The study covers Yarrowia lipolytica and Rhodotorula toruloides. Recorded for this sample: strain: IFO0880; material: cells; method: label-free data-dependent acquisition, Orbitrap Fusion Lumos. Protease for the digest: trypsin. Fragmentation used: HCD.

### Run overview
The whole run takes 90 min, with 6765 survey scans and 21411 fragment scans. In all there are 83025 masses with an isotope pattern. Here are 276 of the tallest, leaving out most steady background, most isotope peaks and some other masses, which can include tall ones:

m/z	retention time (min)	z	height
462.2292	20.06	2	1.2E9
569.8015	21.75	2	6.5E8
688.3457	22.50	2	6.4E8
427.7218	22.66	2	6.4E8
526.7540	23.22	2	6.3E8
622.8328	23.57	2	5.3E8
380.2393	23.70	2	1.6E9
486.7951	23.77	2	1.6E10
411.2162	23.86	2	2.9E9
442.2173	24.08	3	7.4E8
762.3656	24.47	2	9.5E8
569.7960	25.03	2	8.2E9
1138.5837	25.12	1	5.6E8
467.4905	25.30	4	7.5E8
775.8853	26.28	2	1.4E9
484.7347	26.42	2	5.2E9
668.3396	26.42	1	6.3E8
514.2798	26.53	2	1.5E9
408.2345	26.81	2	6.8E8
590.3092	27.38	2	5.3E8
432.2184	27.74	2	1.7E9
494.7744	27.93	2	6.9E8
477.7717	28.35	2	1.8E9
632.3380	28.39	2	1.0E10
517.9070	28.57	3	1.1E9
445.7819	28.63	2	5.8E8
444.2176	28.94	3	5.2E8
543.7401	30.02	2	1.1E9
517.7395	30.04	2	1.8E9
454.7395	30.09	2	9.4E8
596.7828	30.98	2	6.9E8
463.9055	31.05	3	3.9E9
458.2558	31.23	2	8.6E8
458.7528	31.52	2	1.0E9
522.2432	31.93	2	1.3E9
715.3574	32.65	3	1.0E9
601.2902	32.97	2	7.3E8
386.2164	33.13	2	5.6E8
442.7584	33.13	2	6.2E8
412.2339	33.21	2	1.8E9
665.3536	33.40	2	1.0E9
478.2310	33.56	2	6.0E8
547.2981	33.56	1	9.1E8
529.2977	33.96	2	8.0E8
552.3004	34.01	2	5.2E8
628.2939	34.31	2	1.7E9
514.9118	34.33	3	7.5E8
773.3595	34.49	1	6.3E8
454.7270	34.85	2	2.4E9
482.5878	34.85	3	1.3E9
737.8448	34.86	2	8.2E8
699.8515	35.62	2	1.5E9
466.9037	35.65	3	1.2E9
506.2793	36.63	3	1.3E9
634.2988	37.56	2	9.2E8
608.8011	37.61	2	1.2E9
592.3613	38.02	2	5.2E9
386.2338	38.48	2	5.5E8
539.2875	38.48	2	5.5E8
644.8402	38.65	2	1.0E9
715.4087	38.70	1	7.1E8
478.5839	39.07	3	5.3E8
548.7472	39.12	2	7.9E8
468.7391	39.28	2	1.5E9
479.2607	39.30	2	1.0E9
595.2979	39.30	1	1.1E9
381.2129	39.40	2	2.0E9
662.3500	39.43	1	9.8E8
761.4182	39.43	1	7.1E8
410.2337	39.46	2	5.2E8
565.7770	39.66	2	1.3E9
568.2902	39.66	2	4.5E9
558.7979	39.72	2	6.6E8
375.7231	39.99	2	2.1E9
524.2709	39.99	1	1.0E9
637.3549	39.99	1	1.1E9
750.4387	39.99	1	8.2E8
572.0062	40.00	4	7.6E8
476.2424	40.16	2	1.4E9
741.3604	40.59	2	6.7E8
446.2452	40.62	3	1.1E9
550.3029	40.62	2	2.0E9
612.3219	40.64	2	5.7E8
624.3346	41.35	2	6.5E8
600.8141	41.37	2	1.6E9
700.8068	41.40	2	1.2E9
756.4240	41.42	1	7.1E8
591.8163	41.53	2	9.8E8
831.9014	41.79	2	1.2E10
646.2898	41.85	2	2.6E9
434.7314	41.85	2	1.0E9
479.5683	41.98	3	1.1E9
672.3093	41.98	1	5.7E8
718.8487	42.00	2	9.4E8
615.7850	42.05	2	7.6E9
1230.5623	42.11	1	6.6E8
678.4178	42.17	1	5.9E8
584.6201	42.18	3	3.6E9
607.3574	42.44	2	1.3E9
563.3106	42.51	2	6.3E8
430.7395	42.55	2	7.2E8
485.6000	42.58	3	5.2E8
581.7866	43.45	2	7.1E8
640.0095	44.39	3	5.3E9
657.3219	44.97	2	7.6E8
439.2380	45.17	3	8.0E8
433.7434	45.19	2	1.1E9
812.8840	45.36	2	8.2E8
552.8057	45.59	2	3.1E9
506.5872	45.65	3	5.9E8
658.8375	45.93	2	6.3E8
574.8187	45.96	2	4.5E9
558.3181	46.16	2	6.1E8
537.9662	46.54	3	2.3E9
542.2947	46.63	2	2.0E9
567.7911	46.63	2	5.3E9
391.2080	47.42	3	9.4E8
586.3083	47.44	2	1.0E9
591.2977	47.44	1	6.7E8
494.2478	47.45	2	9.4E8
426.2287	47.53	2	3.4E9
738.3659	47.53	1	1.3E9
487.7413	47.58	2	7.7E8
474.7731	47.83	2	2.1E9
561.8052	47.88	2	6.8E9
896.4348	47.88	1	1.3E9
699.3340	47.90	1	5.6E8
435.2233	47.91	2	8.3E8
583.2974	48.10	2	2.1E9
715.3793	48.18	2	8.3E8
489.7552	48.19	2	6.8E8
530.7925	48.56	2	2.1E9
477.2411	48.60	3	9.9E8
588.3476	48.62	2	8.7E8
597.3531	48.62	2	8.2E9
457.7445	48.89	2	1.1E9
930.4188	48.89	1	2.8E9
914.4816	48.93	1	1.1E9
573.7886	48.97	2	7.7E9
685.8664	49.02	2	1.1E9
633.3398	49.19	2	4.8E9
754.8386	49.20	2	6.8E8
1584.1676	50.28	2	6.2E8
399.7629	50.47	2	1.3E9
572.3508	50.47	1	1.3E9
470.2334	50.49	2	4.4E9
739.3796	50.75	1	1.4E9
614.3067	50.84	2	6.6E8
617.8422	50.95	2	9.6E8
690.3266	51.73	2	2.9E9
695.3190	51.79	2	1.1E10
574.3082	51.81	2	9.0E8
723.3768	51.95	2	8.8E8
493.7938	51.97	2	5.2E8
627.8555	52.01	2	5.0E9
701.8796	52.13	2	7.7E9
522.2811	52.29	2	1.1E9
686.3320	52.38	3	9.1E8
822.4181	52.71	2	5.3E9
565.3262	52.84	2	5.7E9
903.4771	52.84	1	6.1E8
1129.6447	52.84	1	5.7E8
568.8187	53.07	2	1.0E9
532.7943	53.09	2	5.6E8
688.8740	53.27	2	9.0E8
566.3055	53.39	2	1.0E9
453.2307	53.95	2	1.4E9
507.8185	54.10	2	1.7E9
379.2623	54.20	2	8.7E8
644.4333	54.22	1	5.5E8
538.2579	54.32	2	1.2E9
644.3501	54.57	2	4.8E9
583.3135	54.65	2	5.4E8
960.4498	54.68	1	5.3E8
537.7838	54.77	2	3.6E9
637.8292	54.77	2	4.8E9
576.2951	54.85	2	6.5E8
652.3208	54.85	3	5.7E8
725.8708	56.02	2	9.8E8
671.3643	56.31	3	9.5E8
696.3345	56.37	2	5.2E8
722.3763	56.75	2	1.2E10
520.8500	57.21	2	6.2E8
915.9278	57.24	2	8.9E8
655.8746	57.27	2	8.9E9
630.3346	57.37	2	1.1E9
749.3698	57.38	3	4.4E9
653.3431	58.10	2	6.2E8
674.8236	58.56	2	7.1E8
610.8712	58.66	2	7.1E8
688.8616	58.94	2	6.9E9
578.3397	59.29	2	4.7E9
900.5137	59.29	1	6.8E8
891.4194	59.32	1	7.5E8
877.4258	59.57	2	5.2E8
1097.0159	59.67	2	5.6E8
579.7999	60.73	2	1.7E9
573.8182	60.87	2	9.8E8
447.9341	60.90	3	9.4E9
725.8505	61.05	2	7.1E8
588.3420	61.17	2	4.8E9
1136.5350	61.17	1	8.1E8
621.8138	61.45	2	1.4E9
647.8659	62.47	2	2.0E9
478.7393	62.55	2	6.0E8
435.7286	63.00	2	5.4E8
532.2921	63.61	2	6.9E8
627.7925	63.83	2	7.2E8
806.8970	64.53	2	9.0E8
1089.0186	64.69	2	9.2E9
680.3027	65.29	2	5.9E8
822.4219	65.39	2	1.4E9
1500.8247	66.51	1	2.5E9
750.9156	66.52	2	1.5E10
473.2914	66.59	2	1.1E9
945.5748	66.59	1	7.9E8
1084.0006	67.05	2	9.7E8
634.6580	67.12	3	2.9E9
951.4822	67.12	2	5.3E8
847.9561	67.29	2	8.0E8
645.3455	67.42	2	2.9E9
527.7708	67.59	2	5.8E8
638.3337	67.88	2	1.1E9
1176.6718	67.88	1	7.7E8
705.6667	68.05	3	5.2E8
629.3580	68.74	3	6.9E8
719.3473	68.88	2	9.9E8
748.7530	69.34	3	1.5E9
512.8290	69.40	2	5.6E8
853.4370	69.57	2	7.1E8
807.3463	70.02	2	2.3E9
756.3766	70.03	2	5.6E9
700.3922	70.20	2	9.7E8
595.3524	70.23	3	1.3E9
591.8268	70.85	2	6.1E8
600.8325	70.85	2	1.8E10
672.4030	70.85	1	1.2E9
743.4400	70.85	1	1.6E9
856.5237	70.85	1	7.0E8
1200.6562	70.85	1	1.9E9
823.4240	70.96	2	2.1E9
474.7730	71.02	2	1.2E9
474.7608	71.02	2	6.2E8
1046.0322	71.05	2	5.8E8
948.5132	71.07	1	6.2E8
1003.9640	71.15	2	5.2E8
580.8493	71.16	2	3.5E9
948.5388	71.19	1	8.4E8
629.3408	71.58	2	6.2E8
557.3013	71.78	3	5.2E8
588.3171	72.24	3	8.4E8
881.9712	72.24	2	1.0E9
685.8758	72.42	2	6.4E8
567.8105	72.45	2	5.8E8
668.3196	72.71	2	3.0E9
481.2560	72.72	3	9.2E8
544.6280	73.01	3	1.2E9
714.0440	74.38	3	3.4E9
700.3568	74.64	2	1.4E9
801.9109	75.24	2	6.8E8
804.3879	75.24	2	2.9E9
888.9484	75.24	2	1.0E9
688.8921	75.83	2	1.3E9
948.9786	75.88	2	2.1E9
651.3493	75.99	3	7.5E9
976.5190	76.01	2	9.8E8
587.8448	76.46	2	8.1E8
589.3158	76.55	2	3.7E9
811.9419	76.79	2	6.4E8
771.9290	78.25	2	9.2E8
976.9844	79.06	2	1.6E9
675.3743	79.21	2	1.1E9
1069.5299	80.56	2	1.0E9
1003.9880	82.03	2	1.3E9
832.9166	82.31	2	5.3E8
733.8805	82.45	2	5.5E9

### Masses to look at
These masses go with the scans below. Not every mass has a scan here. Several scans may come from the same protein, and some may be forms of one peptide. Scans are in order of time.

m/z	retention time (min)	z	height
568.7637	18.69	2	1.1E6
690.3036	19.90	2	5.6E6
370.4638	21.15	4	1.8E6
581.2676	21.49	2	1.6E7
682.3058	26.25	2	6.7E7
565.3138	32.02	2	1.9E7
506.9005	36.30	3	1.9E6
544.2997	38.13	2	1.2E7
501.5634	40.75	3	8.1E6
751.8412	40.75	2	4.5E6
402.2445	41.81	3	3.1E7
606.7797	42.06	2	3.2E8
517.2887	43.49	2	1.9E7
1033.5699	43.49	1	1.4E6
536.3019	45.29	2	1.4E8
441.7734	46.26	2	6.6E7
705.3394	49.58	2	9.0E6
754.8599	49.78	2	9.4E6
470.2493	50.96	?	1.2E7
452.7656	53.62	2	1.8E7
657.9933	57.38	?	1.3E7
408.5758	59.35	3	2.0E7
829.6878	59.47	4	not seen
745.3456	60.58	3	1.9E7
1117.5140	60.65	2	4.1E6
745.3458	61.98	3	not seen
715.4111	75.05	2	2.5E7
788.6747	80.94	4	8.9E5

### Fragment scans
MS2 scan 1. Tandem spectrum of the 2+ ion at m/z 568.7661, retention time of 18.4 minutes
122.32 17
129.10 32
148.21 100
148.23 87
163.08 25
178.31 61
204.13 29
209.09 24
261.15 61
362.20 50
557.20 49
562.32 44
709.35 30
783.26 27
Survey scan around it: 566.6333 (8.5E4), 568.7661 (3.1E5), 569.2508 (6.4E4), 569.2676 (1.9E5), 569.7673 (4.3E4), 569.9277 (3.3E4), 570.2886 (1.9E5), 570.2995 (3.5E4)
Matched peaks: y2 204.13, y3 261.15, y4 362.20, y6 562.32, y7 709.35, y1-H2O 129.10, b2-H2O 209.09, b5-H2O 557.20
Putative peptide: EPSNM(ox)SLTGGK
Match probability: 0.98
Protein: Chitin synthase activator (AAT19DRAFT_11639, A0A2S9ZW51)

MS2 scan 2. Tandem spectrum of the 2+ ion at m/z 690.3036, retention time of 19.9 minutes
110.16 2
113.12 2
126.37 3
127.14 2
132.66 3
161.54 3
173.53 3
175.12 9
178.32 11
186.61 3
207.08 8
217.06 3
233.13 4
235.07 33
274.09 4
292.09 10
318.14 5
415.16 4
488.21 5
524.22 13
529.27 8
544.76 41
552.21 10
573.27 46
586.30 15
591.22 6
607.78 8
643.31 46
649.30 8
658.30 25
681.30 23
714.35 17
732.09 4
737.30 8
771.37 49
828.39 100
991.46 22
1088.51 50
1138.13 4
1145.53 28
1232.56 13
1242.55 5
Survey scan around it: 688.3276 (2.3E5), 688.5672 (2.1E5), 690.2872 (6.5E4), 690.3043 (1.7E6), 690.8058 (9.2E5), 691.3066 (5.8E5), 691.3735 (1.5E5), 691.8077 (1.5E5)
Matched peaks: y1 175.12, y4 529.27, y5 586.30, y6 643.31, y7 714.35, y8 771.37, y9 828.39, y10 991.46, y11 1088.51, y11²⁺ 544.76, y12 1145.53, y12²⁺ 573.27, y13 1232.56, b2 235.07, b3 292.09, b5 552.21, b8 737.30, y13-H2O²⁺ 607.78, b2-H2O 217.06, b3-H2O 274.09, b5-CH4SO 488.21, b6-H2O 591.22, a2 207.08, a5 524.22, precursor-CH4SO²⁺ 658.30, precursor-H2O²⁺ 681.30, int. GPY 318.14
Putative peptide: M(ox)SGPYGGAGGPQER
Match probability: 0.99
Protein: BY PROTMAP: gi|647402411|emb|CDR48665.1| RHTO0S19e01970g1_1 [Rhodosporidium toruloides] (FGENESH: predicted gene_13.231, A0A0K3CQ03)

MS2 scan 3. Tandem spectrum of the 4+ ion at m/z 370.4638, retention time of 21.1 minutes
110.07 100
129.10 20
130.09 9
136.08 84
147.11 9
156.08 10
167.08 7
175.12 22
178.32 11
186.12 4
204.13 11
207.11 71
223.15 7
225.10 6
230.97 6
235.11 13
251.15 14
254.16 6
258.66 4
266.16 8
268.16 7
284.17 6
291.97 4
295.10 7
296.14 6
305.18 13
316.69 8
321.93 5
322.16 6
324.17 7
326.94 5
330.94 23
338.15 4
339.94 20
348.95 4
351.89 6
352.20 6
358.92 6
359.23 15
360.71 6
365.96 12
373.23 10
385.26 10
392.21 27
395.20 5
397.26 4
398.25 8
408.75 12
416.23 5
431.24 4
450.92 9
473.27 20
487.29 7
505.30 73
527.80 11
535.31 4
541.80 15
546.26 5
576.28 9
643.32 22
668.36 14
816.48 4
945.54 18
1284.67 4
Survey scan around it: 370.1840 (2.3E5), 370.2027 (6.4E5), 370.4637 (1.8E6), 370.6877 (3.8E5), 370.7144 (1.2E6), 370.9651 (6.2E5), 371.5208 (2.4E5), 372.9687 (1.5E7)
Matched peaks: y1 147.11, y2 284.17, y3 397.26, b2 251.15, b3²⁺ 204.13, b4 535.31, b4²⁺ 268.16, b5²⁺ 316.69, b6²⁺ 373.23, b7 816.48, b7²⁺ 408.75, b8 945.54, b8²⁺ 473.27, b9²⁺ 541.80, y1-H2O 129.10, y1-NH3 130.09, y2-H2O 266.16, a2 223.15, precursor-H2O⁴⁺ 365.96, int. LRQ 398.25, H immonium 110.07
Putative peptide: HLRQPLAEHLHK
Match probability: 0.99
Protein: Large ribosomal subunit protein uL2m (FGENESH: predicted gene_8.105, A0A0K3CFA8)

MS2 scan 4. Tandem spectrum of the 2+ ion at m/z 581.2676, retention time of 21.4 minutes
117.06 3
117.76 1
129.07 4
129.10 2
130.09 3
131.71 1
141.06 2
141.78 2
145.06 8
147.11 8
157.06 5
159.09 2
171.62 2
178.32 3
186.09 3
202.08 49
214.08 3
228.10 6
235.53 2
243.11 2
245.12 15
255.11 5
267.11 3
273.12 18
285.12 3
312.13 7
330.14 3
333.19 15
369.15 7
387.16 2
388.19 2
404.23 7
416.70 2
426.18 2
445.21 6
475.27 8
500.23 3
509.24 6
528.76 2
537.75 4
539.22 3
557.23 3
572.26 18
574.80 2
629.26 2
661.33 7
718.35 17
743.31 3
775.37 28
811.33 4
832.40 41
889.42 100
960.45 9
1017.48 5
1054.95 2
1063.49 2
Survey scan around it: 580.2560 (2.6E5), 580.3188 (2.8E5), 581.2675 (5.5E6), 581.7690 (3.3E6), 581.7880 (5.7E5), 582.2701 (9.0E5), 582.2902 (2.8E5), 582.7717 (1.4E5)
Matched peaks: y1 147.11, y2 333.19, y3 404.23, y4 475.27, y6 661.33, y7 718.35, y8 775.37, y8²⁺ 388.19, y9 832.40, y9²⁺ 416.70, y10 889.42, y10²⁺ 445.21, y11 960.45, y12 1017.48, y12²⁺ 509.24, y13²⁺ 537.75, b2 145.06, b3 202.08, b4 273.12, b5 330.14, b6 387.16, y1-H2O 129.10, y1-NH3 130.09, y12-H2O²⁺ 500.23, b4-H2O 255.11, b5-H2O 312.13, b6-H2O 369.15, b12-H2O 811.33, a2 117.06, a4 245.12, precursor-H2O²⁺ 572.26, int. GA 129.07, int. GGA 186.09, int. GGAG 243.11, W immonium 159.09
Putative peptide: SGGAGGGGGEAAWK
Match probability: 0.99
Protein: PCI domain-containing protein (FGENESH: predicted gene_6.287, A0A0K3CCL8)

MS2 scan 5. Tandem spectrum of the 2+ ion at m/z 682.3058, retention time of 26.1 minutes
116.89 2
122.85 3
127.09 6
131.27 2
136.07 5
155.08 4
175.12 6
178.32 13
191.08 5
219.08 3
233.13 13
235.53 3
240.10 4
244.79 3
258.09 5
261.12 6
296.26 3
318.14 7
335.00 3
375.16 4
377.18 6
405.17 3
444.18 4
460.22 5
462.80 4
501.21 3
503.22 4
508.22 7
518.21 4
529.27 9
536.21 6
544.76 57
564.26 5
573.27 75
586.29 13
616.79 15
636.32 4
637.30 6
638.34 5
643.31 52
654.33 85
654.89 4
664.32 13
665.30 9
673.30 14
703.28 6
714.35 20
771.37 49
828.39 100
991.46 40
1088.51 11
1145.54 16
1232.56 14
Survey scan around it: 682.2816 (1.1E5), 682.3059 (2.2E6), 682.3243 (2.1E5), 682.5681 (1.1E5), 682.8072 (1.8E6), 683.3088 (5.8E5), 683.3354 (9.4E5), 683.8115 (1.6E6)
Relative to scan 2, the neutral mass is about 16.00 Da lighter. The peaks in common include that scan's y8, y9, y10, y11, y11²⁺, y12, y12²⁺ and y13. Moved by the same mass: that scan's b2 to 219.08, b5 to 536.21.
Matched peaks: y1 175.12, y4 529.27, y5 586.29, y6 643.31, y7 714.35, y8 771.37, y9 828.39, y10 991.46, y11 1088.51, y11²⁺ 544.76, y12 1145.54, y12²⁺ 573.27, y13 1232.56, y13²⁺ 616.79, b2 219.08, b5 536.21, y8-H2O²⁺ 377.18, y12-H2O²⁺ 564.26, b3-H2O 258.09, b5-H2O 518.21, b8-H2O 703.28, a2 191.08, a5 508.22, precursor-H2O²⁺ 673.30, int. GP-CO 127.09, int. GP 155.08, int. PY-CO 233.13, int. PY 261.12, int. GPY 318.14, int. GPYG 375.16, int. SGPY 405.17, Y immonium 136.07
Putative peptide: MSGPYGGAGGPQER
Match probability: 0.99
Protein: BY PROTMAP: gi|647402411|emb|CDR48665.1| RHTO0S19e01970g1_1 [Rhodosporidium toruloides] (FGENESH: predicted gene_13.231, A0A0K3CQ03)

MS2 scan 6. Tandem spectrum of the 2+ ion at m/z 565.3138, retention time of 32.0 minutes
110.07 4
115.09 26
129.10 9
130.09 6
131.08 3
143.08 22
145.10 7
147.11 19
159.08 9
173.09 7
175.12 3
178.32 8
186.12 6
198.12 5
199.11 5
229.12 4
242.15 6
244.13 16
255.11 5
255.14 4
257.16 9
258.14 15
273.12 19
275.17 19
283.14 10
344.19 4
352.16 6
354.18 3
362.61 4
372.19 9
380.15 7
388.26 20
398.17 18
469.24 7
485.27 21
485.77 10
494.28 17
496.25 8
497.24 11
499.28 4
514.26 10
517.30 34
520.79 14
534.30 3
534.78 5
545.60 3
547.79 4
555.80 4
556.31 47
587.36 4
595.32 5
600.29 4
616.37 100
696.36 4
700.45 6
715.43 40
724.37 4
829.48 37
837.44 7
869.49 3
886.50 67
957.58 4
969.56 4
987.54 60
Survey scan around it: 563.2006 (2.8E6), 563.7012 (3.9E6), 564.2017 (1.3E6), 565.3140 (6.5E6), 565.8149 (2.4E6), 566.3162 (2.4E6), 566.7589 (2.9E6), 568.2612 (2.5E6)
Matched peaks: y1 147.11, y2 275.17, y3 388.26, y4 517.30, y5 616.37, y6 715.43, y7 829.48, y8 886.50, y9 987.54, y9²⁺ 494.28, b2 143.08, b3 244.13, b6 514.26, y1-H2O 129.10, y1-NH3 130.09, y2-H2O 257.16, y2-NH3 258.14, y9-H2O²⁺ 485.27, y9-NH3²⁺ 485.77, y10-H2O²⁺ 520.79, b4-H2O 283.14, b5-NH3 398.17, b6-H2O 496.25, b6-NH3 497.24, b7-H2O 595.32, b9-H2O 837.44, a2 115.09, precursor-H2O²⁺ 556.31, int. TG-CO 131.08, int. AT-CO 145.10, int. TG 159.08, int. AT 173.09, int. VE 229.12, int. IQ 242.15, int. TGN-H2O 255.11, int. TGN 273.12, int. TGNV 372.19
Putative peptide: AATGNVVEIQK
Match probability: 0.99
Protein: 26S proteasome regulatory subunit RPN1 (FGENESH: predicted gene_10.198, A0A0K3CM27)

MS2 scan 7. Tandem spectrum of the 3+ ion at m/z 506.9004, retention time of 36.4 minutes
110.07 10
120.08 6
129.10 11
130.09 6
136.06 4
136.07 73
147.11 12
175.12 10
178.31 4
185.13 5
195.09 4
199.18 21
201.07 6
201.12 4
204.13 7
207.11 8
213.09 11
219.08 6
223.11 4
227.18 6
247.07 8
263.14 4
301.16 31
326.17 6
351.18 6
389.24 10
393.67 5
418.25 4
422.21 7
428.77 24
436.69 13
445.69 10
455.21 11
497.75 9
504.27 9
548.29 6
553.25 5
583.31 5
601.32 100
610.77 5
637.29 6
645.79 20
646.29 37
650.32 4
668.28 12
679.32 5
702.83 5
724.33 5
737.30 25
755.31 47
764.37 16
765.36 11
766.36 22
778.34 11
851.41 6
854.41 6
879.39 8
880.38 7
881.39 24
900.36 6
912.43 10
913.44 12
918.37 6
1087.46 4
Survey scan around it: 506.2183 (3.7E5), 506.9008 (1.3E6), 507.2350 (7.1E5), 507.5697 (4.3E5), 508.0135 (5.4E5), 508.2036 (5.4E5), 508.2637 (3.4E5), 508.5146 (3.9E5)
Matched peaks: y1 147.11, y3 389.24, y4 504.27, y5 601.32, y5²⁺ 301.16, y7 851.41, y13²⁺ 724.33, b4 351.18, b5 422.21, b6 553.25, b7 668.28, b8 755.31, b9 918.37, y1-H2O 129.10, y1-NH3 130.09, y5-H2O 583.31, b8-H2O 737.30, b9-H2O 900.36, int. PD 213.09, int. MD-CO 219.08, int. MD 247.07, int. PDL 326.17, int. PDLE 455.21, H immonium 110.07, Y immonium 136.07
Putative peptide: AAAHAMDSYPDLEK
Match probability: 0.99
Protein: BY PROTMAP: gi|472584091|gb|EMS21697.1| amino acid transmembrane transporter [Rhodosporidium toruloides NP11] gi|647394586|emb|CDR35817.1| RHTO0S01e07734g1_1 [Rhodosporidium toruloides] (FGENESH: predicted gene_10.19, A0A0K3CQ72)

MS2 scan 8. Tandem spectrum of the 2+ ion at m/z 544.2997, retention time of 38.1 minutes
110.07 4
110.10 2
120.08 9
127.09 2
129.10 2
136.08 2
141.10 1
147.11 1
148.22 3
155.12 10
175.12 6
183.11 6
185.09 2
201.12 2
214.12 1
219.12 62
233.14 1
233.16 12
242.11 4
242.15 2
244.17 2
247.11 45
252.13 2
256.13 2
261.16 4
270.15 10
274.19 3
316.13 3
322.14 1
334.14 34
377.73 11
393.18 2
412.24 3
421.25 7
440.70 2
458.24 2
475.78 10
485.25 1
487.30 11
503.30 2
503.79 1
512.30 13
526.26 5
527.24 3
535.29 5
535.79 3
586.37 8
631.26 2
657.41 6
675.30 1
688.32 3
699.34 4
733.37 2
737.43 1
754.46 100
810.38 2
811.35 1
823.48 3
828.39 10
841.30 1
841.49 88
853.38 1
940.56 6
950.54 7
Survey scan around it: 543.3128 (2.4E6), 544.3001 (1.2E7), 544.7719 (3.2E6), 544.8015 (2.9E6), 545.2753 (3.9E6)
Matched peaks: y1 175.12, y2 274.19, y4 487.30, y5 586.37, y6 657.41, y7 754.46, y7²⁺ 377.73, y8 841.49, y8²⁺ 421.25, y9 940.56, b2 247.11, b3 334.14, y7-NH3 737.43, y8-H2O 823.48, y8-H2O²⁺ 412.24, b2-CH4SO 183.11, b3-CH4SO 270.15, b3-H2O 316.13, a2 219.12, precursor-CH4SO²⁺ 512.30, precursor-H2O²⁺ 535.29, precursor-NH3²⁺ 535.79, int. SP 185.09, int. VN 214.12
Putative peptide: M(ox)VSPAVNVVR
Match probability: 0.99
Protein: ATP synthase F(0) complex subunit e, mitochondrial (Rt10032_c02g0764, A0A511K8S9)

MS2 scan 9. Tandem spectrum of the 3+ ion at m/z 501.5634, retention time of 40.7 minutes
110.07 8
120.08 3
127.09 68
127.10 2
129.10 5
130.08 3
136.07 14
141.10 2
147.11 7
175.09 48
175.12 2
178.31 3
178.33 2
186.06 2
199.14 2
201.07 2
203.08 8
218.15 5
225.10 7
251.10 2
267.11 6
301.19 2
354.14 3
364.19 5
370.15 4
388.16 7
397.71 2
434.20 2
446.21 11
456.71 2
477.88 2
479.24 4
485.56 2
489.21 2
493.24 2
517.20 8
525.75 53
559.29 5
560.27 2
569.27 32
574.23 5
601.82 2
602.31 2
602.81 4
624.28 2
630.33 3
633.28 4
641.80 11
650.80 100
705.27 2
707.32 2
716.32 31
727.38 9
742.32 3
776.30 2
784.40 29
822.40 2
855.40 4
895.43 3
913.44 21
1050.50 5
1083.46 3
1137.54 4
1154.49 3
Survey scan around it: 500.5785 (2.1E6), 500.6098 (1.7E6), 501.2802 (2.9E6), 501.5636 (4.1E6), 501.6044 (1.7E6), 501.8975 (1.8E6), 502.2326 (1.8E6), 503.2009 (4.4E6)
Matched peaks: y1 147.11, y2 218.15, y3 446.21, y4 559.29, y5 630.33, y6 727.38, y6²⁺ 364.19, y7 784.40, y8 913.44, y9 1050.50, y9²⁺ 525.75, y10 1137.54, y10²⁺ 569.27, y11²⁺ 650.80, y11³⁺ 434.20, y12²⁺ 716.32, y12³⁺ 477.88, b2 203.08, b7 776.30, y1-H2O 129.10, y1-NH3 130.08, y8-H2O 895.43, y10-H2O²⁺ 560.27, y11-H2O²⁺ 641.80, y12-H2O²⁺ 707.32, a2 175.09, int. SH 225.10, int. YS 251.10, int. SHE 354.14, int. YSH-H2O 370.15, int. YSH 388.16, int. YSHE 517.20, H immonium 110.07, Y immonium 136.07
Putative peptide: AMYSHEGPALC(nem)AK
Match probability: 0.99
Protein: BY PROTMAP: gi|472586977|gb|EMS24476.1| mRNA export factor [Rhodosporidium toruloides NP11] gi|647394839|emb|CDR36073.1| RHTO0S01e13652g1_1 [Rhodosporidium toruloides] (FGENESH: predicted gene_2.307, A0A0K3C9H8)

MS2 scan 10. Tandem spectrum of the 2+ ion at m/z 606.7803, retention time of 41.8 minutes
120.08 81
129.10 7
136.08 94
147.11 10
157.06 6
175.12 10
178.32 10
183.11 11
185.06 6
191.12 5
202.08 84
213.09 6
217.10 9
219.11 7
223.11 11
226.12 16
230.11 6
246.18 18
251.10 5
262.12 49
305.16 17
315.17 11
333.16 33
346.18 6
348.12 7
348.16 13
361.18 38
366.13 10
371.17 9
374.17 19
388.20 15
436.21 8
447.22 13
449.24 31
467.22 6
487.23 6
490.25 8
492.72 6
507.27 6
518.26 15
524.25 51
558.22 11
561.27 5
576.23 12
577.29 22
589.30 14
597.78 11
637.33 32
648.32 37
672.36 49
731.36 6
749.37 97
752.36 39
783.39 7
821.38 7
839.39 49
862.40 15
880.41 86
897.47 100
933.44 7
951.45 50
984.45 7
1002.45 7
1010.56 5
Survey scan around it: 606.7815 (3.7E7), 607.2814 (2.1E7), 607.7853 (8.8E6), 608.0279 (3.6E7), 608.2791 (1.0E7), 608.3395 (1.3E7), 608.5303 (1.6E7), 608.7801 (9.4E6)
Matched peaks: y1 147.11, y2 246.18, y4 490.25, y5 577.29, y6 648.32, y7 749.37, y8 880.41, y9 951.45, b3 262.12, b4 333.16, y1-H2O 129.10, y7-H2O 731.36, y8-H2O 862.40, y9-H2O 933.44, y9-H2O²⁺ 467.22, a4 305.16, precursor-H2O²⁺ 597.78, F immonium 120.08
Putative peptide: GGFAMTASEDVK
Match probability: 0.99
Protein: Chitin synthase activator (AAT19DRAFT_11639, A0A2S9ZW51)

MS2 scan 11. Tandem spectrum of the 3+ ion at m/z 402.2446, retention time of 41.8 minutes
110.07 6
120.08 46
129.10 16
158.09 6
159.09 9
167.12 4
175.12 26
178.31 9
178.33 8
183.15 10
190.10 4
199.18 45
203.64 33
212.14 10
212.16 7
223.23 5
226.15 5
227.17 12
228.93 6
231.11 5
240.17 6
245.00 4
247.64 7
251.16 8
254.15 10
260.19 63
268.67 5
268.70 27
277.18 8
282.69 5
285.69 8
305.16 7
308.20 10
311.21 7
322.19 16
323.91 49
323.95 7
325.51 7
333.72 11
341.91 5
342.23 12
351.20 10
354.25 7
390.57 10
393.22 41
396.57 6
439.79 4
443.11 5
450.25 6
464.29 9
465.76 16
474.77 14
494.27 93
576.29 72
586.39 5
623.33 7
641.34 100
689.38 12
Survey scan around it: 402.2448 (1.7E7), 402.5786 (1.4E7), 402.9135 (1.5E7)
Matched peaks: y1 175.12, y2 322.19, y3 393.22, y4 494.27, y4²⁺ 247.64, y5 641.34, y8²⁺ 474.77, b2²⁺ 129.10, b3 354.25, b4²⁺ 226.15, b5²⁺ 282.69, y1-NH3 158.09, y2-NH3 305.16, y5-H2O 623.33, y8-H2O²⁺ 465.76, b2-NH3 240.17, int. PPI 308.20, F immonium 120.08
Putative peptide: KKPPIFTAFR
Match probability: 0.99
Protein: BY PROTMAP: gi|342320334|gb|EGU12275.1| putative Nucleoporin [Rhodotorula glutinis ATCC 204091] (FGENESH: predicted gene_18.18, A0A0K3CVZ5)

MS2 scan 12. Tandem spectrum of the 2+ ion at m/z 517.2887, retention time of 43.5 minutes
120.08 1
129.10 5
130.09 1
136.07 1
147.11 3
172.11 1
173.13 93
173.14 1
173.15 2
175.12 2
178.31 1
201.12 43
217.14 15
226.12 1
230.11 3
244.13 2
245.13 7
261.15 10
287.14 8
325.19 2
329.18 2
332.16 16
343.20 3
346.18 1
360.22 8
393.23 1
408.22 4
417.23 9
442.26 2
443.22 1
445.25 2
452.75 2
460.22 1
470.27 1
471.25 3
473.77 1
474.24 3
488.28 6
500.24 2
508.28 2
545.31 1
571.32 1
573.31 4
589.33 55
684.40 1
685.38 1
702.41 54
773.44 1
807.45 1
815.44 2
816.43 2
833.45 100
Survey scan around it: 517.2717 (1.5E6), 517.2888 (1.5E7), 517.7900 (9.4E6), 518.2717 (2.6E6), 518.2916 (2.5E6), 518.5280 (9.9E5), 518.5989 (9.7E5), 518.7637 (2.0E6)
Matched peaks: y1 147.11, y2 261.15, y3 360.22, y4 488.28, y5 589.33, y6 702.41, y7 833.45, y7²⁺ 417.23, y8²⁺ 473.77, b2 201.12, b3 332.16, b4 445.25, y1-H2O 129.10, y1-NH3 130.09, y2-NH3 244.13, y3-NH3 343.20, y4-H2O 470.27, y4-NH3 471.25, y5-H2O 571.32, y6-H2O 684.40, y6-NH3 685.38, y7-H2O 815.44, y7-NH3 816.43, y7-H2O²⁺ 408.22, a2 173.13, precursor-H2O²⁺ 508.28, int. LM-CO 217.14, int. TQ 230.11, int. LM 245.13, int. TQV 329.18, int. MIT 346.18, int. ITQV 442.26, int. TQVN 443.22, int. MITQ 474.24
Putative peptide: SLMITQVNK
Match probability: 0.99
Protein: BY PROTMAP: gi|647402411|emb|CDR48665.1| RHTO0S19e01970g1_1 [Rhodosporidium toruloides] (FGENESH: predicted gene_13.231, A0A0K3CQ03)

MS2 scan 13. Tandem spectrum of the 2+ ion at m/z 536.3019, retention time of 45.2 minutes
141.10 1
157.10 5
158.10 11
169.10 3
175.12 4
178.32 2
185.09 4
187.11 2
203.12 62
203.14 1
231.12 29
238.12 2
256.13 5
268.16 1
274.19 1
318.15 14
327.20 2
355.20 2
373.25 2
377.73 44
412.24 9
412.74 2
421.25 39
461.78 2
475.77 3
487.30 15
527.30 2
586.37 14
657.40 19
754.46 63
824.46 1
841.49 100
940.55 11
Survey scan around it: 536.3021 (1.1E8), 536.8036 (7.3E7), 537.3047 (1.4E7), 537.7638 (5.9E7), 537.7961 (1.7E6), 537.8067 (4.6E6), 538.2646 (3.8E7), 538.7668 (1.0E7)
Compared with scan 8, the neutral mass is about 16.00 Da lighter. Shared peaks include scan 8's y4, y5, y6, y7, y7²⁺, y8, y8²⁺ and y9. Moved by the same mass: that scan's b2 to 231.12, b3 to 318.15.
Matched peaks: y1 175.12, y2 274.19, y3 373.25, y4 487.30, y5 586.37, y6 657.40, y7 754.46, y7²⁺ 377.73, y8 841.49, y8²⁺ 421.25, y9 940.55, b2 231.12, b3 318.15, y8-NH3 824.46, y8-H2O²⁺ 412.24, y8-NH3²⁺ 412.74, y9-H2O²⁺ 461.78, a2 203.12, precursor-H2O²⁺ 527.30, int. PA-CO 141.10, int. SP-CO 157.10, int. PA 169.10, int. SP 185.09, int. VS 187.11, int. SPA-H2O 238.12, int. SPA 256.13, int. PAV 268.16, int. VSPA 355.20
Putative peptide: MVSPAVNVVR
Match probability: 0.99
Protein: ATP synthase F(0) complex subunit e, mitochondrial (Rt10032_c02g0764, A0A511K8S9)

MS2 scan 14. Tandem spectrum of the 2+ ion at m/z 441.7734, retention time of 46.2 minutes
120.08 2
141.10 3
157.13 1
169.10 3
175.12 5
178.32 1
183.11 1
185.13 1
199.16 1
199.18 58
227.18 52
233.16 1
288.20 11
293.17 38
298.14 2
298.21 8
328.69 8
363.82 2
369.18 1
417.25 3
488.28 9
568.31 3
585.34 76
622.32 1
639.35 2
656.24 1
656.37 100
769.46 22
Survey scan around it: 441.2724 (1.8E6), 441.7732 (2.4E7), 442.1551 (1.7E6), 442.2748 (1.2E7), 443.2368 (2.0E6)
Matched peaks: y1 175.12, y2 288.20, y3 417.25, y4 488.28, y5 585.34, y5²⁺ 293.17, y6 656.37, y6²⁺ 328.69, y7 769.46, b2 227.18, b3 298.21, y5-NH3 568.31, y6-NH3 639.35, a2 199.18, int. AP-CO 141.10, int. LA-CO 157.13, int. AP 169.10, int. LA 185.13, int. PAE 298.14, int. APAE 369.18
Putative peptide: ILAPAELR
Match probability: 0.99
Protein: Large ribosomal subunit protein uL2m (FGENESH: predicted gene_8.105, A0A0K3CFA8)

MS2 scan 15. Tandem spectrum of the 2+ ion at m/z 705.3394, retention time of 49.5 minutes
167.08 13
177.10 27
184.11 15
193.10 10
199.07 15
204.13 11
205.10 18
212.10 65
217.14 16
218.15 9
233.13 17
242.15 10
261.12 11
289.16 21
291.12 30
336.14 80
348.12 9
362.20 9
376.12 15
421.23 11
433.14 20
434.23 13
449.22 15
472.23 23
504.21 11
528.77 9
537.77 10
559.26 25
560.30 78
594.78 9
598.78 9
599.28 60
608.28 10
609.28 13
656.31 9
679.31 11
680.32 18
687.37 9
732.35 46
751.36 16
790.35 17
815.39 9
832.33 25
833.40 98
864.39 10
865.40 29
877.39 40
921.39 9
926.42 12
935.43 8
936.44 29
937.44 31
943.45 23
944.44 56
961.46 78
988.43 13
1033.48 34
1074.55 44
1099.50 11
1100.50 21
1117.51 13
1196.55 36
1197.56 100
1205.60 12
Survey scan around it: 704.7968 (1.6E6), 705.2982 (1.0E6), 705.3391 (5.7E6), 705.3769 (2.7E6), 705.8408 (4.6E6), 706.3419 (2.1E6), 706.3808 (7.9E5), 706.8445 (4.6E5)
Matched peaks: y2 204.13, y4 362.20, y6 560.30, y8 732.35, y9 833.40, y10 961.46, y11 1074.55, y11²⁺ 537.77, y12 1205.60, b2 205.10, b3 336.14, b4 449.22, y9-H2O 815.39, y10-H2O 943.45, y10-NH3 944.44, y10-H2O²⁺ 472.23, y11-H2O²⁺ 528.77, y12-NH3²⁺ 594.78, b5-H2O 559.26, a2 177.10, a4 421.23, int. IQ 242.15
Putative peptide: GFMIQTGDPTGTGK
Match probability: 0.99
Protein: Peptidyl-prolyl cis-trans isomerase (Rt10032_c07g3300, A0A511KFZ2)

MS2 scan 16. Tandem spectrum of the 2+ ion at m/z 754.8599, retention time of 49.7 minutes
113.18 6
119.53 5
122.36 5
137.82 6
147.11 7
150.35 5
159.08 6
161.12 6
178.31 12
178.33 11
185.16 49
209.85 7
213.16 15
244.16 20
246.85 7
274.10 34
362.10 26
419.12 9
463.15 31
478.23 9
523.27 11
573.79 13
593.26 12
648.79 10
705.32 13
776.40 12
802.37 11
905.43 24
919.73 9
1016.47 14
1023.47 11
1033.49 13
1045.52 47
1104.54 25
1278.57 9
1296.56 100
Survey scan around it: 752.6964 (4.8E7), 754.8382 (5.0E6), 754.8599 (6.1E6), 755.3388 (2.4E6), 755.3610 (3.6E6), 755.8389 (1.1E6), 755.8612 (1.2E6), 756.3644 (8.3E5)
Matched peaks: y1 147.11, y4 478.23, y5 593.26, y9 1023.47, y12 1296.56, y12²⁺ 648.79, y13²⁺ 705.32, b2 213.16, y12-H2O 1278.57, a2 185.16, int. DGT 274.10
Putative peptide: VIDGTDTTLDAMEK
Match probability: 0.90
Protein: Peptidyl-prolyl cis-trans isomerase (Rt10032_c07g3300, A0A511KFZ2)

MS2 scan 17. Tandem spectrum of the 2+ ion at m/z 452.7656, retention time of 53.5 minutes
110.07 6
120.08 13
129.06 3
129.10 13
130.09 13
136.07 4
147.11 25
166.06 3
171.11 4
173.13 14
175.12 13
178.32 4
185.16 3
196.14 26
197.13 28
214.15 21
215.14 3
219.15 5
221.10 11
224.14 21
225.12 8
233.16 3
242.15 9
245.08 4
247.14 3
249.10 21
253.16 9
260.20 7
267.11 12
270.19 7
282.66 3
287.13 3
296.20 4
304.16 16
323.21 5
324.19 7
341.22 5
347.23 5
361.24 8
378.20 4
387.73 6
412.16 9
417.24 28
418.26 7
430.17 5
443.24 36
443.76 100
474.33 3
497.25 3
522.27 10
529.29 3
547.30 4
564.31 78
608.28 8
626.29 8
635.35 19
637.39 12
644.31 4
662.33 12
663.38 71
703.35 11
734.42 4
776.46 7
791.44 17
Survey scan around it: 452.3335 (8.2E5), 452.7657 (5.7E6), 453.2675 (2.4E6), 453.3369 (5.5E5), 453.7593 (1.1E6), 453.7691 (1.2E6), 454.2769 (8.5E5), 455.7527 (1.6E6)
Matched peaks: y1 175.12, y2 304.16, y3 417.24, y4 564.31, y4²⁺ 282.66, y5 663.38, y6 776.46, b2 242.15, b3 341.22, y2-NH3 287.13, b2-H2O 224.14, b2-NH3 225.12, b3-H2O 323.21, b3-NH3 324.19, a2 214.15, precursor-H2O²⁺ 443.76, int. VF-CO 219.15, int. VF 247.14, F immonium 120.08
Putative peptide: QLVFIER
Match probability: 0.95
Protein: Large ribosomal subunit protein uL2m (FGENESH: predicted gene_8.105, A0A0K3CFA8)

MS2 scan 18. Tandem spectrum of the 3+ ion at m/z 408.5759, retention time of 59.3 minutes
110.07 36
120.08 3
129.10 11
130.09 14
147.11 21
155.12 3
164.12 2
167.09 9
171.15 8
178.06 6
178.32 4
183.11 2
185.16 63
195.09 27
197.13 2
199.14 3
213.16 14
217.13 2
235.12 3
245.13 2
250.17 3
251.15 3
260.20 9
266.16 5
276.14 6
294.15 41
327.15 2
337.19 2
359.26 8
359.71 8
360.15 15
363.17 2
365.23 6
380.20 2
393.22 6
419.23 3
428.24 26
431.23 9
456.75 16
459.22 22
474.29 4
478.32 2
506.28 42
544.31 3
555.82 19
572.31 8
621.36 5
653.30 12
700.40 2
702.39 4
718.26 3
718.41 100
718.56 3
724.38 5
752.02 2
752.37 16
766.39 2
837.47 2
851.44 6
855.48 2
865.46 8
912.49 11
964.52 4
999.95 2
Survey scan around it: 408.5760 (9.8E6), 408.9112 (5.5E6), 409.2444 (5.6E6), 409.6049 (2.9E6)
Matched peaks: y1 147.11, y2 260.20, y3 359.26, y4 474.29, y5 621.36, y6 718.41, y6²⁺ 359.71, y7 855.48, y7²⁺ 428.24, y8 912.49, y8²⁺ 456.75, y9²⁺ 506.28, y10²⁺ 555.82, b2 213.16, b8 865.46, b9 964.52, y1-H2O 129.10, y1-NH3 130.09, y6-H2O 700.40, y7-H2O 837.47, y7-H2O²⁺ 419.23, a2 185.16, int. GH-CO 167.09, int. VV-CO 171.15, int. GH 195.09, int. VV 199.14, int. PF-CO 217.13, int. HP 235.12, int. PF 245.13, int. VGH 294.15, int. PFD 360.15, int. VVGH 393.22, int. PFDV 459.22, int. PFDVI 572.31, H immonium 110.07, F immonium 120.08
Putative peptide: LVVGHPFDVIK
Match probability: 0.99
Protein: RHTO0S16e04258g1_1 (RHTO0S_16e04258g, A0A061BE28)

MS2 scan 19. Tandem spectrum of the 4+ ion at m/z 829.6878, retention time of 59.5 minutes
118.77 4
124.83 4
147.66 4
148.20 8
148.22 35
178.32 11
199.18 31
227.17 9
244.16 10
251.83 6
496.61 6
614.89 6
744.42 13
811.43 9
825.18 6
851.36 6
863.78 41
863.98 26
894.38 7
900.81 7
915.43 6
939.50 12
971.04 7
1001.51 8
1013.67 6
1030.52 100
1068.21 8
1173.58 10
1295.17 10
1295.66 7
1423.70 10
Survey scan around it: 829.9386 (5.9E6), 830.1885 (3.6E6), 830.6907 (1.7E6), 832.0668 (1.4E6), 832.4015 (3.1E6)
Matched peaks: y2 244.16, y15²⁺ 744.42, y15³⁺ 496.61, y18²⁺ 863.98, y20²⁺ 971.04, y26²⁺ 1295.17, y26³⁺ 863.78, y28³⁺ 939.50, y30³⁺ 1001.51, y31³⁺ 1030.52, y32³⁺ 1068.21, b2 227.17, b25²⁺ 1295.66, a2 199.18, precursor-H2O⁴⁺ 825.18
Putative peptide: LISGEVQPEDHGLVDPAAPQSVRPPTGPGGIPK
Match probability: 0.90
Protein: Large ribosomal subunit protein uL2m (FGENESH: predicted gene_8.105, A0A0K3CFA8)

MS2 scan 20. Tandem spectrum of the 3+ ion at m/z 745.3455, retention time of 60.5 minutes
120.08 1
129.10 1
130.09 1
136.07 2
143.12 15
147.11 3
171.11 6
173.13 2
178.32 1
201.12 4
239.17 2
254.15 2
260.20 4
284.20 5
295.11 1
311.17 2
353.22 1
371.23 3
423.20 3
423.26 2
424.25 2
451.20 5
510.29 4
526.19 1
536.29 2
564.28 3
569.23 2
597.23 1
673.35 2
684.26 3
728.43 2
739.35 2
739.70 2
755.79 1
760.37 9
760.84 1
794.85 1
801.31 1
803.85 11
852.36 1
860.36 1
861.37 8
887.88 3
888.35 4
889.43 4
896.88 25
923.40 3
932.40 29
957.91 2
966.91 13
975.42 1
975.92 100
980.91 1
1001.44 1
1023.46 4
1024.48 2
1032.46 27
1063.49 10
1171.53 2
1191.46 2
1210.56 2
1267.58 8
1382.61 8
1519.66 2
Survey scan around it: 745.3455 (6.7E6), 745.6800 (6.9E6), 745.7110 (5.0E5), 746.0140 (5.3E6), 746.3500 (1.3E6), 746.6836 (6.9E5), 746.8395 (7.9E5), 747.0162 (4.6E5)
Matched peaks: y1 147.11, y2 260.20, y3 423.26, y4 510.29, y5 673.35, y7 889.43, y9 1063.49, y10 1210.56, y11 1267.58, y12 1382.61, y13 1519.66, y14²⁺ 803.85, y15²⁺ 861.37, y16²⁺ 896.88, y17²⁺ 932.40, y18²⁺ 975.92, y19²⁺ 1032.46, b2 171.11, b3 284.20, b4 371.23, b12 1171.53, y1-H2O 129.10, y1-NH3 130.09, y14-H2O²⁺ 794.85, y15-H2O²⁺ 852.36, y16-H2O²⁺ 887.88, y17-H2O²⁺ 923.40, y18-H2O²⁺ 966.91, y19-H2O²⁺ 1023.46, b4-H2O 353.22, b5-H2O 424.25, a2 143.12, precursor-H2O³⁺ 739.35, int. IS-CO 173.13, int. IS 201.12, F immonium 120.08, Y immonium 136.07
Putative peptide: GLISAADSHDGFSSESYSYLK
Match probability: 0.99
Protein: DUF803 domain membrane protein (FGENESH: predicted gene_10.272, A0A0K3CIT2)

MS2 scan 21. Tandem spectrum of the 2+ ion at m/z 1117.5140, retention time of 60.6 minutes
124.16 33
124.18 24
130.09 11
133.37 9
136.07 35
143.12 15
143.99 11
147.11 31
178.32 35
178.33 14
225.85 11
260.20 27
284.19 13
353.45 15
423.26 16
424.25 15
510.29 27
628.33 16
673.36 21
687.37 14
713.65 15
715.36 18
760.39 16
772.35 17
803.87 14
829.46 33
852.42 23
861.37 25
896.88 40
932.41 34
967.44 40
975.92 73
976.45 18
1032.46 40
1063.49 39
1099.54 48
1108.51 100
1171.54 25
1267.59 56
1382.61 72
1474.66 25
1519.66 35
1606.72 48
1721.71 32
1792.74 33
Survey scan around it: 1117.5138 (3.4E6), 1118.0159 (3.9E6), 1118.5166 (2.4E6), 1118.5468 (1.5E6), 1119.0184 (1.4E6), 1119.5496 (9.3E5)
The same neutral mass as scan 20, in a different charge state and at about the same time. Shared peaks include scan 20's y12, y13, y14²⁺, y15²⁺, y16²⁺, y17²⁺, y18²⁺ and y19²⁺.
Matched peaks: y1 147.11, y2 260.20, y3 423.26, y4 510.29, y5 673.36, y6 760.39, y8 976.45, y9 1063.49, y11 1267.59, y12 1382.61, y13 1519.66, y14 1606.72, y14²⁺ 803.87, y15 1721.71, y15²⁺ 861.37, y16 1792.74, y16²⁺ 896.88, y17²⁺ 932.41, y18²⁺ 975.92, y19²⁺ 1032.46, b3 284.19, b7 628.33, b8 715.36, b9 852.42, b10 967.44, b12 1171.54, b15 1474.66, y1-NH3 130.09, b5-H2O 424.25, b16-H2O²⁺ 772.35, a2 143.12, a8 687.37, precursor-H2O²⁺ 1108.51, Y immonium 136.07
Putative peptide: GLISAADSHDGFSSESYSYLK
Match probability: 0.99
Protein: DUF803 domain membrane protein (FGENESH: predicted gene_10.272, A0A0K3CIT2)

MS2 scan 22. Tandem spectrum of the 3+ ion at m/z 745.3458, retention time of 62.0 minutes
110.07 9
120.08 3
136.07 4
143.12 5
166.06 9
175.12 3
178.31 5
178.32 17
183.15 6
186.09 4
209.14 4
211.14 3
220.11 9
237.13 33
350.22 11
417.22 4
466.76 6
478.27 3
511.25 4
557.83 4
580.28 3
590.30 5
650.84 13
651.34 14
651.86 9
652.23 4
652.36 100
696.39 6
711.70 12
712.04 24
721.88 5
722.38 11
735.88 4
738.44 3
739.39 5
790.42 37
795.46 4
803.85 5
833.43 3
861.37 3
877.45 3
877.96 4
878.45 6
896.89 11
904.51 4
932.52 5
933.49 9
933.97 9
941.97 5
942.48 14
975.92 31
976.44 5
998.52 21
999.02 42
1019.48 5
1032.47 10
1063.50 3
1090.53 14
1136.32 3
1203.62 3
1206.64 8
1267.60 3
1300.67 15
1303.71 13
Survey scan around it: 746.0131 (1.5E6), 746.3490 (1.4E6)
The same precursor as scan 20. The peaks in common include scan 20's y9, y11, y14²⁺, y15²⁺, y16²⁺, y18²⁺ and y19²⁺.
Matched peaks: y9 1063.50, y11 1267.60, y14²⁺ 803.85, y15²⁺ 861.37, y16²⁺ 896.89, y18²⁺ 975.92, y19²⁺ 1032.47, a2 143.12, H immonium 110.07, F immonium 120.08, Y immonium 136.07
Putative peptide: GLISAADSHDGFSSESYSYLK
Match probability: 0.90
Protein: DUF803 domain membrane protein (FGENESH: predicted gene_10.272, A0A0K3CIT2)
Looks chimeric with: VHLQFLGHPIANDPIYQNR, 3+, precursor 744.73. Ions: y1 175.12, b2 237.13, b3 350.22, y3 417.22, y6 790.42, b7 795.46, y9 1090.53, y10 1203.62, y11 1300.67

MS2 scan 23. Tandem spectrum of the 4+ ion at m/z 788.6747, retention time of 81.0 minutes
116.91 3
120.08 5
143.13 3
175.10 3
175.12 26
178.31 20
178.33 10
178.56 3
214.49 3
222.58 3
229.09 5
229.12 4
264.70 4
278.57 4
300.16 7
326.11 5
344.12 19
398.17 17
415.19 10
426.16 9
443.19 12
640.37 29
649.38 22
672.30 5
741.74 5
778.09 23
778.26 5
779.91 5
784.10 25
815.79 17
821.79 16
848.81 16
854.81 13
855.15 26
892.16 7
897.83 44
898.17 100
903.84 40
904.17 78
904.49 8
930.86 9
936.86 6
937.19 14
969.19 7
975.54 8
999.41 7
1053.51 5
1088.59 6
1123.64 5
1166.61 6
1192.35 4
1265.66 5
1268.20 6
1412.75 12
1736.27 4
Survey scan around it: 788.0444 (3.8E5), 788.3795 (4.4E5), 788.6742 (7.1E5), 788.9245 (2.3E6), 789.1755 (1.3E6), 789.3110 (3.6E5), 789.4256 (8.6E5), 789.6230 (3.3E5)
Matched peaks: none made
Putative peptide: unidentified

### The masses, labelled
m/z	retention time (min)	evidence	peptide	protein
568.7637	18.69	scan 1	EPSNM(ox)SLTGGK	Chitin synthase activator (A0A2S9ZW51)
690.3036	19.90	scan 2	M(ox)SGPYGGAGGPQER	BY PROTMAP: gi|647402411|emb|CDR48665.1| RHTO0S19e01970g1_1 [Rhodosporidium toruloides] (A0A0K3CQ03)
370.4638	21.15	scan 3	HLRQPLAEHLHK	Large ribosomal subunit protein uL2m (A0A0K3CFA8)
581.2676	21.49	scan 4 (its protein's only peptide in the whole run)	SGGAGGGGGEAAWK	PCI domain-containing protein (A0A0K3CCL8) (rests on one peptide)
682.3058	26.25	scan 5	MSGPYGGAGGPQER	BY PROTMAP: gi|647402411|emb|CDR48665.1| RHTO0S19e01970g1_1 [Rhodosporidium toruloides] (A0A0K3CQ03)
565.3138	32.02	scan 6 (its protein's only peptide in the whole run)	AATGNVVEIQK	26S proteasome regulatory subunit RPN1 (A0A0K3CM27) (rests on one peptide)
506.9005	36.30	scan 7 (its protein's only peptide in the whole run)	AAAHAMDSYPDLEK	BY PROTMAP: gi|472584091|gb|EMS21697.1| amino acid transmembrane transporter [Rhodosporidium toruloides NP11] gi|647394586|emb|CDR35817.1| RHTO0S01e07734g1_1 [Rhodosporidium toruloides] (A0A0K3CQ72) (rests on one peptide)
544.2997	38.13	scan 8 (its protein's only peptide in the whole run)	M(ox)VSPAVNVVR	ATP synthase F(0) complex subunit e, mitochondrial (A0A511K8S9) (rests on one peptide)
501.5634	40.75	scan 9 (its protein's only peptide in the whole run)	AMYSHEGPALC(nem)AK	BY PROTMAP: gi|472586977|gb|EMS24476.1| mRNA export factor [Rhodosporidium toruloides NP11] gi|647394839|emb|CDR36073.1| RHTO0S01e13652g1_1 [Rhodosporidium toruloides] (A0A0K3C9H8) (rests on one peptide)
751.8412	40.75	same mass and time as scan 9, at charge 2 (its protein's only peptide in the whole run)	AMYSHEGPALC(nem)AK	BY PROTMAP: gi|472586977|gb|EMS24476.1| mRNA export factor [Rhodosporidium toruloides NP11] gi|647394839|emb|CDR36073.1| RHTO0S01e13652g1_1 [Rhodosporidium toruloides] (A0A0K3C9H8) (rests on one peptide)
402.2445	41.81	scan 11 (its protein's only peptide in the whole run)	KKPPIFTAFR	BY PROTMAP: gi|342320334|gb|EGU12275.1| putative Nucleoporin [Rhodotorula glutinis ATCC 204091] (A0A0K3CVZ5) (rests on one peptide)
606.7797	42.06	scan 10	GGFAMTASEDVK	Chitin synthase activator (A0A2S9ZW51)
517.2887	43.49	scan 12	SLMITQVNK	BY PROTMAP: gi|647402411|emb|CDR48665.1| RHTO0S19e01970g1_1 [Rhodosporidium toruloides] (A0A0K3CQ03)
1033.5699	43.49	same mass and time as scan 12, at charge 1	SLMITQVNK	BY PROTMAP: gi|647402411|emb|CDR48665.1| RHTO0S19e01970g1_1 [Rhodosporidium toruloides] (A0A0K3CQ03)
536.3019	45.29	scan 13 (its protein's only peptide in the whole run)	MVSPAVNVVR	ATP synthase F(0) complex subunit e, mitochondrial (A0A511K8S9) (rests on one peptide)
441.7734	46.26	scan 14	ILAPAELR	Large ribosomal subunit protein uL2m (A0A0K3CFA8)
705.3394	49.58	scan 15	GFMIQTGDPTGTGK	Peptidyl-prolyl cis-trans isomerase (A0A511KFZ2)
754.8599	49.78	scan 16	VIDGTDTTLDAMEK	Peptidyl-prolyl cis-trans isomerase (A0A511KFZ2)
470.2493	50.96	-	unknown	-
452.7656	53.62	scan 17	QLVFIER	Large ribosomal subunit protein uL2m (A0A0K3CFA8)
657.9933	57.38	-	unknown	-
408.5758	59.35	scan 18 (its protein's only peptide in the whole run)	LVVGHPFDVIK	RHTO0S16e04258g1_1 (A0A061BE28) (rests on one peptide)
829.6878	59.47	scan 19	LISGEVQPEDHGLVDPAAPQSVRPPTGPGGIPK	Large ribosomal subunit protein uL2m (A0A0K3CFA8)
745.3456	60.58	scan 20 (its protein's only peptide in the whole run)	GLISAADSHDGFSSESYSYLK	DUF803 domain membrane protein (A0A0K3CIT2) (rests on one peptide)
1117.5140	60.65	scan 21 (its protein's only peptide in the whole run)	GLISAADSHDGFSSESYSYLK	DUF803 domain membrane protein (A0A0K3CIT2) (rests on one peptide)
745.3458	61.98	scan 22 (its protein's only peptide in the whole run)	GLISAADSHDGFSSESYSYLK	DUF803 domain membrane protein (A0A0K3CIT2) (rests on one peptide)
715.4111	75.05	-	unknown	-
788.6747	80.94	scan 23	unknown	-

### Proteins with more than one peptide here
- Scans 1 and 10: 2 peptides of Chitin synthase activator (AAT19DRAFT_11639, A0A2S9ZW51). These scans cover residues 651-661 and 799-810 of its 832 residues.
- Scans 2, 5 and 12: 2 peptides of BY PROTMAP: gi|647402411|emb|CDR48665.1| RHTO0S19e01970g1_1 [Rhodosporidium toruloides] (FGENESH: predicted gene_13.231, A0A0K3CQ03). These scans cover residues 203-211 and 1020-1033 of its 1080 residues.
- Scans 3, 14, 17 and 19: 4 peptides of Large ribosomal subunit protein uL2m (FGENESH: predicted gene_8.105, A0A0K3CFA8). These scans cover residues 48-54, 72-83, 161-168 and 193-225 of its 407 residues.
- Scans 15 and 16: 2 peptides of Peptidyl-prolyl cis-trans isomerase (Rt10032_c07g3300, A0A511KFZ2). These scans cover residues 48-61 and 146-159 of its 188 residues.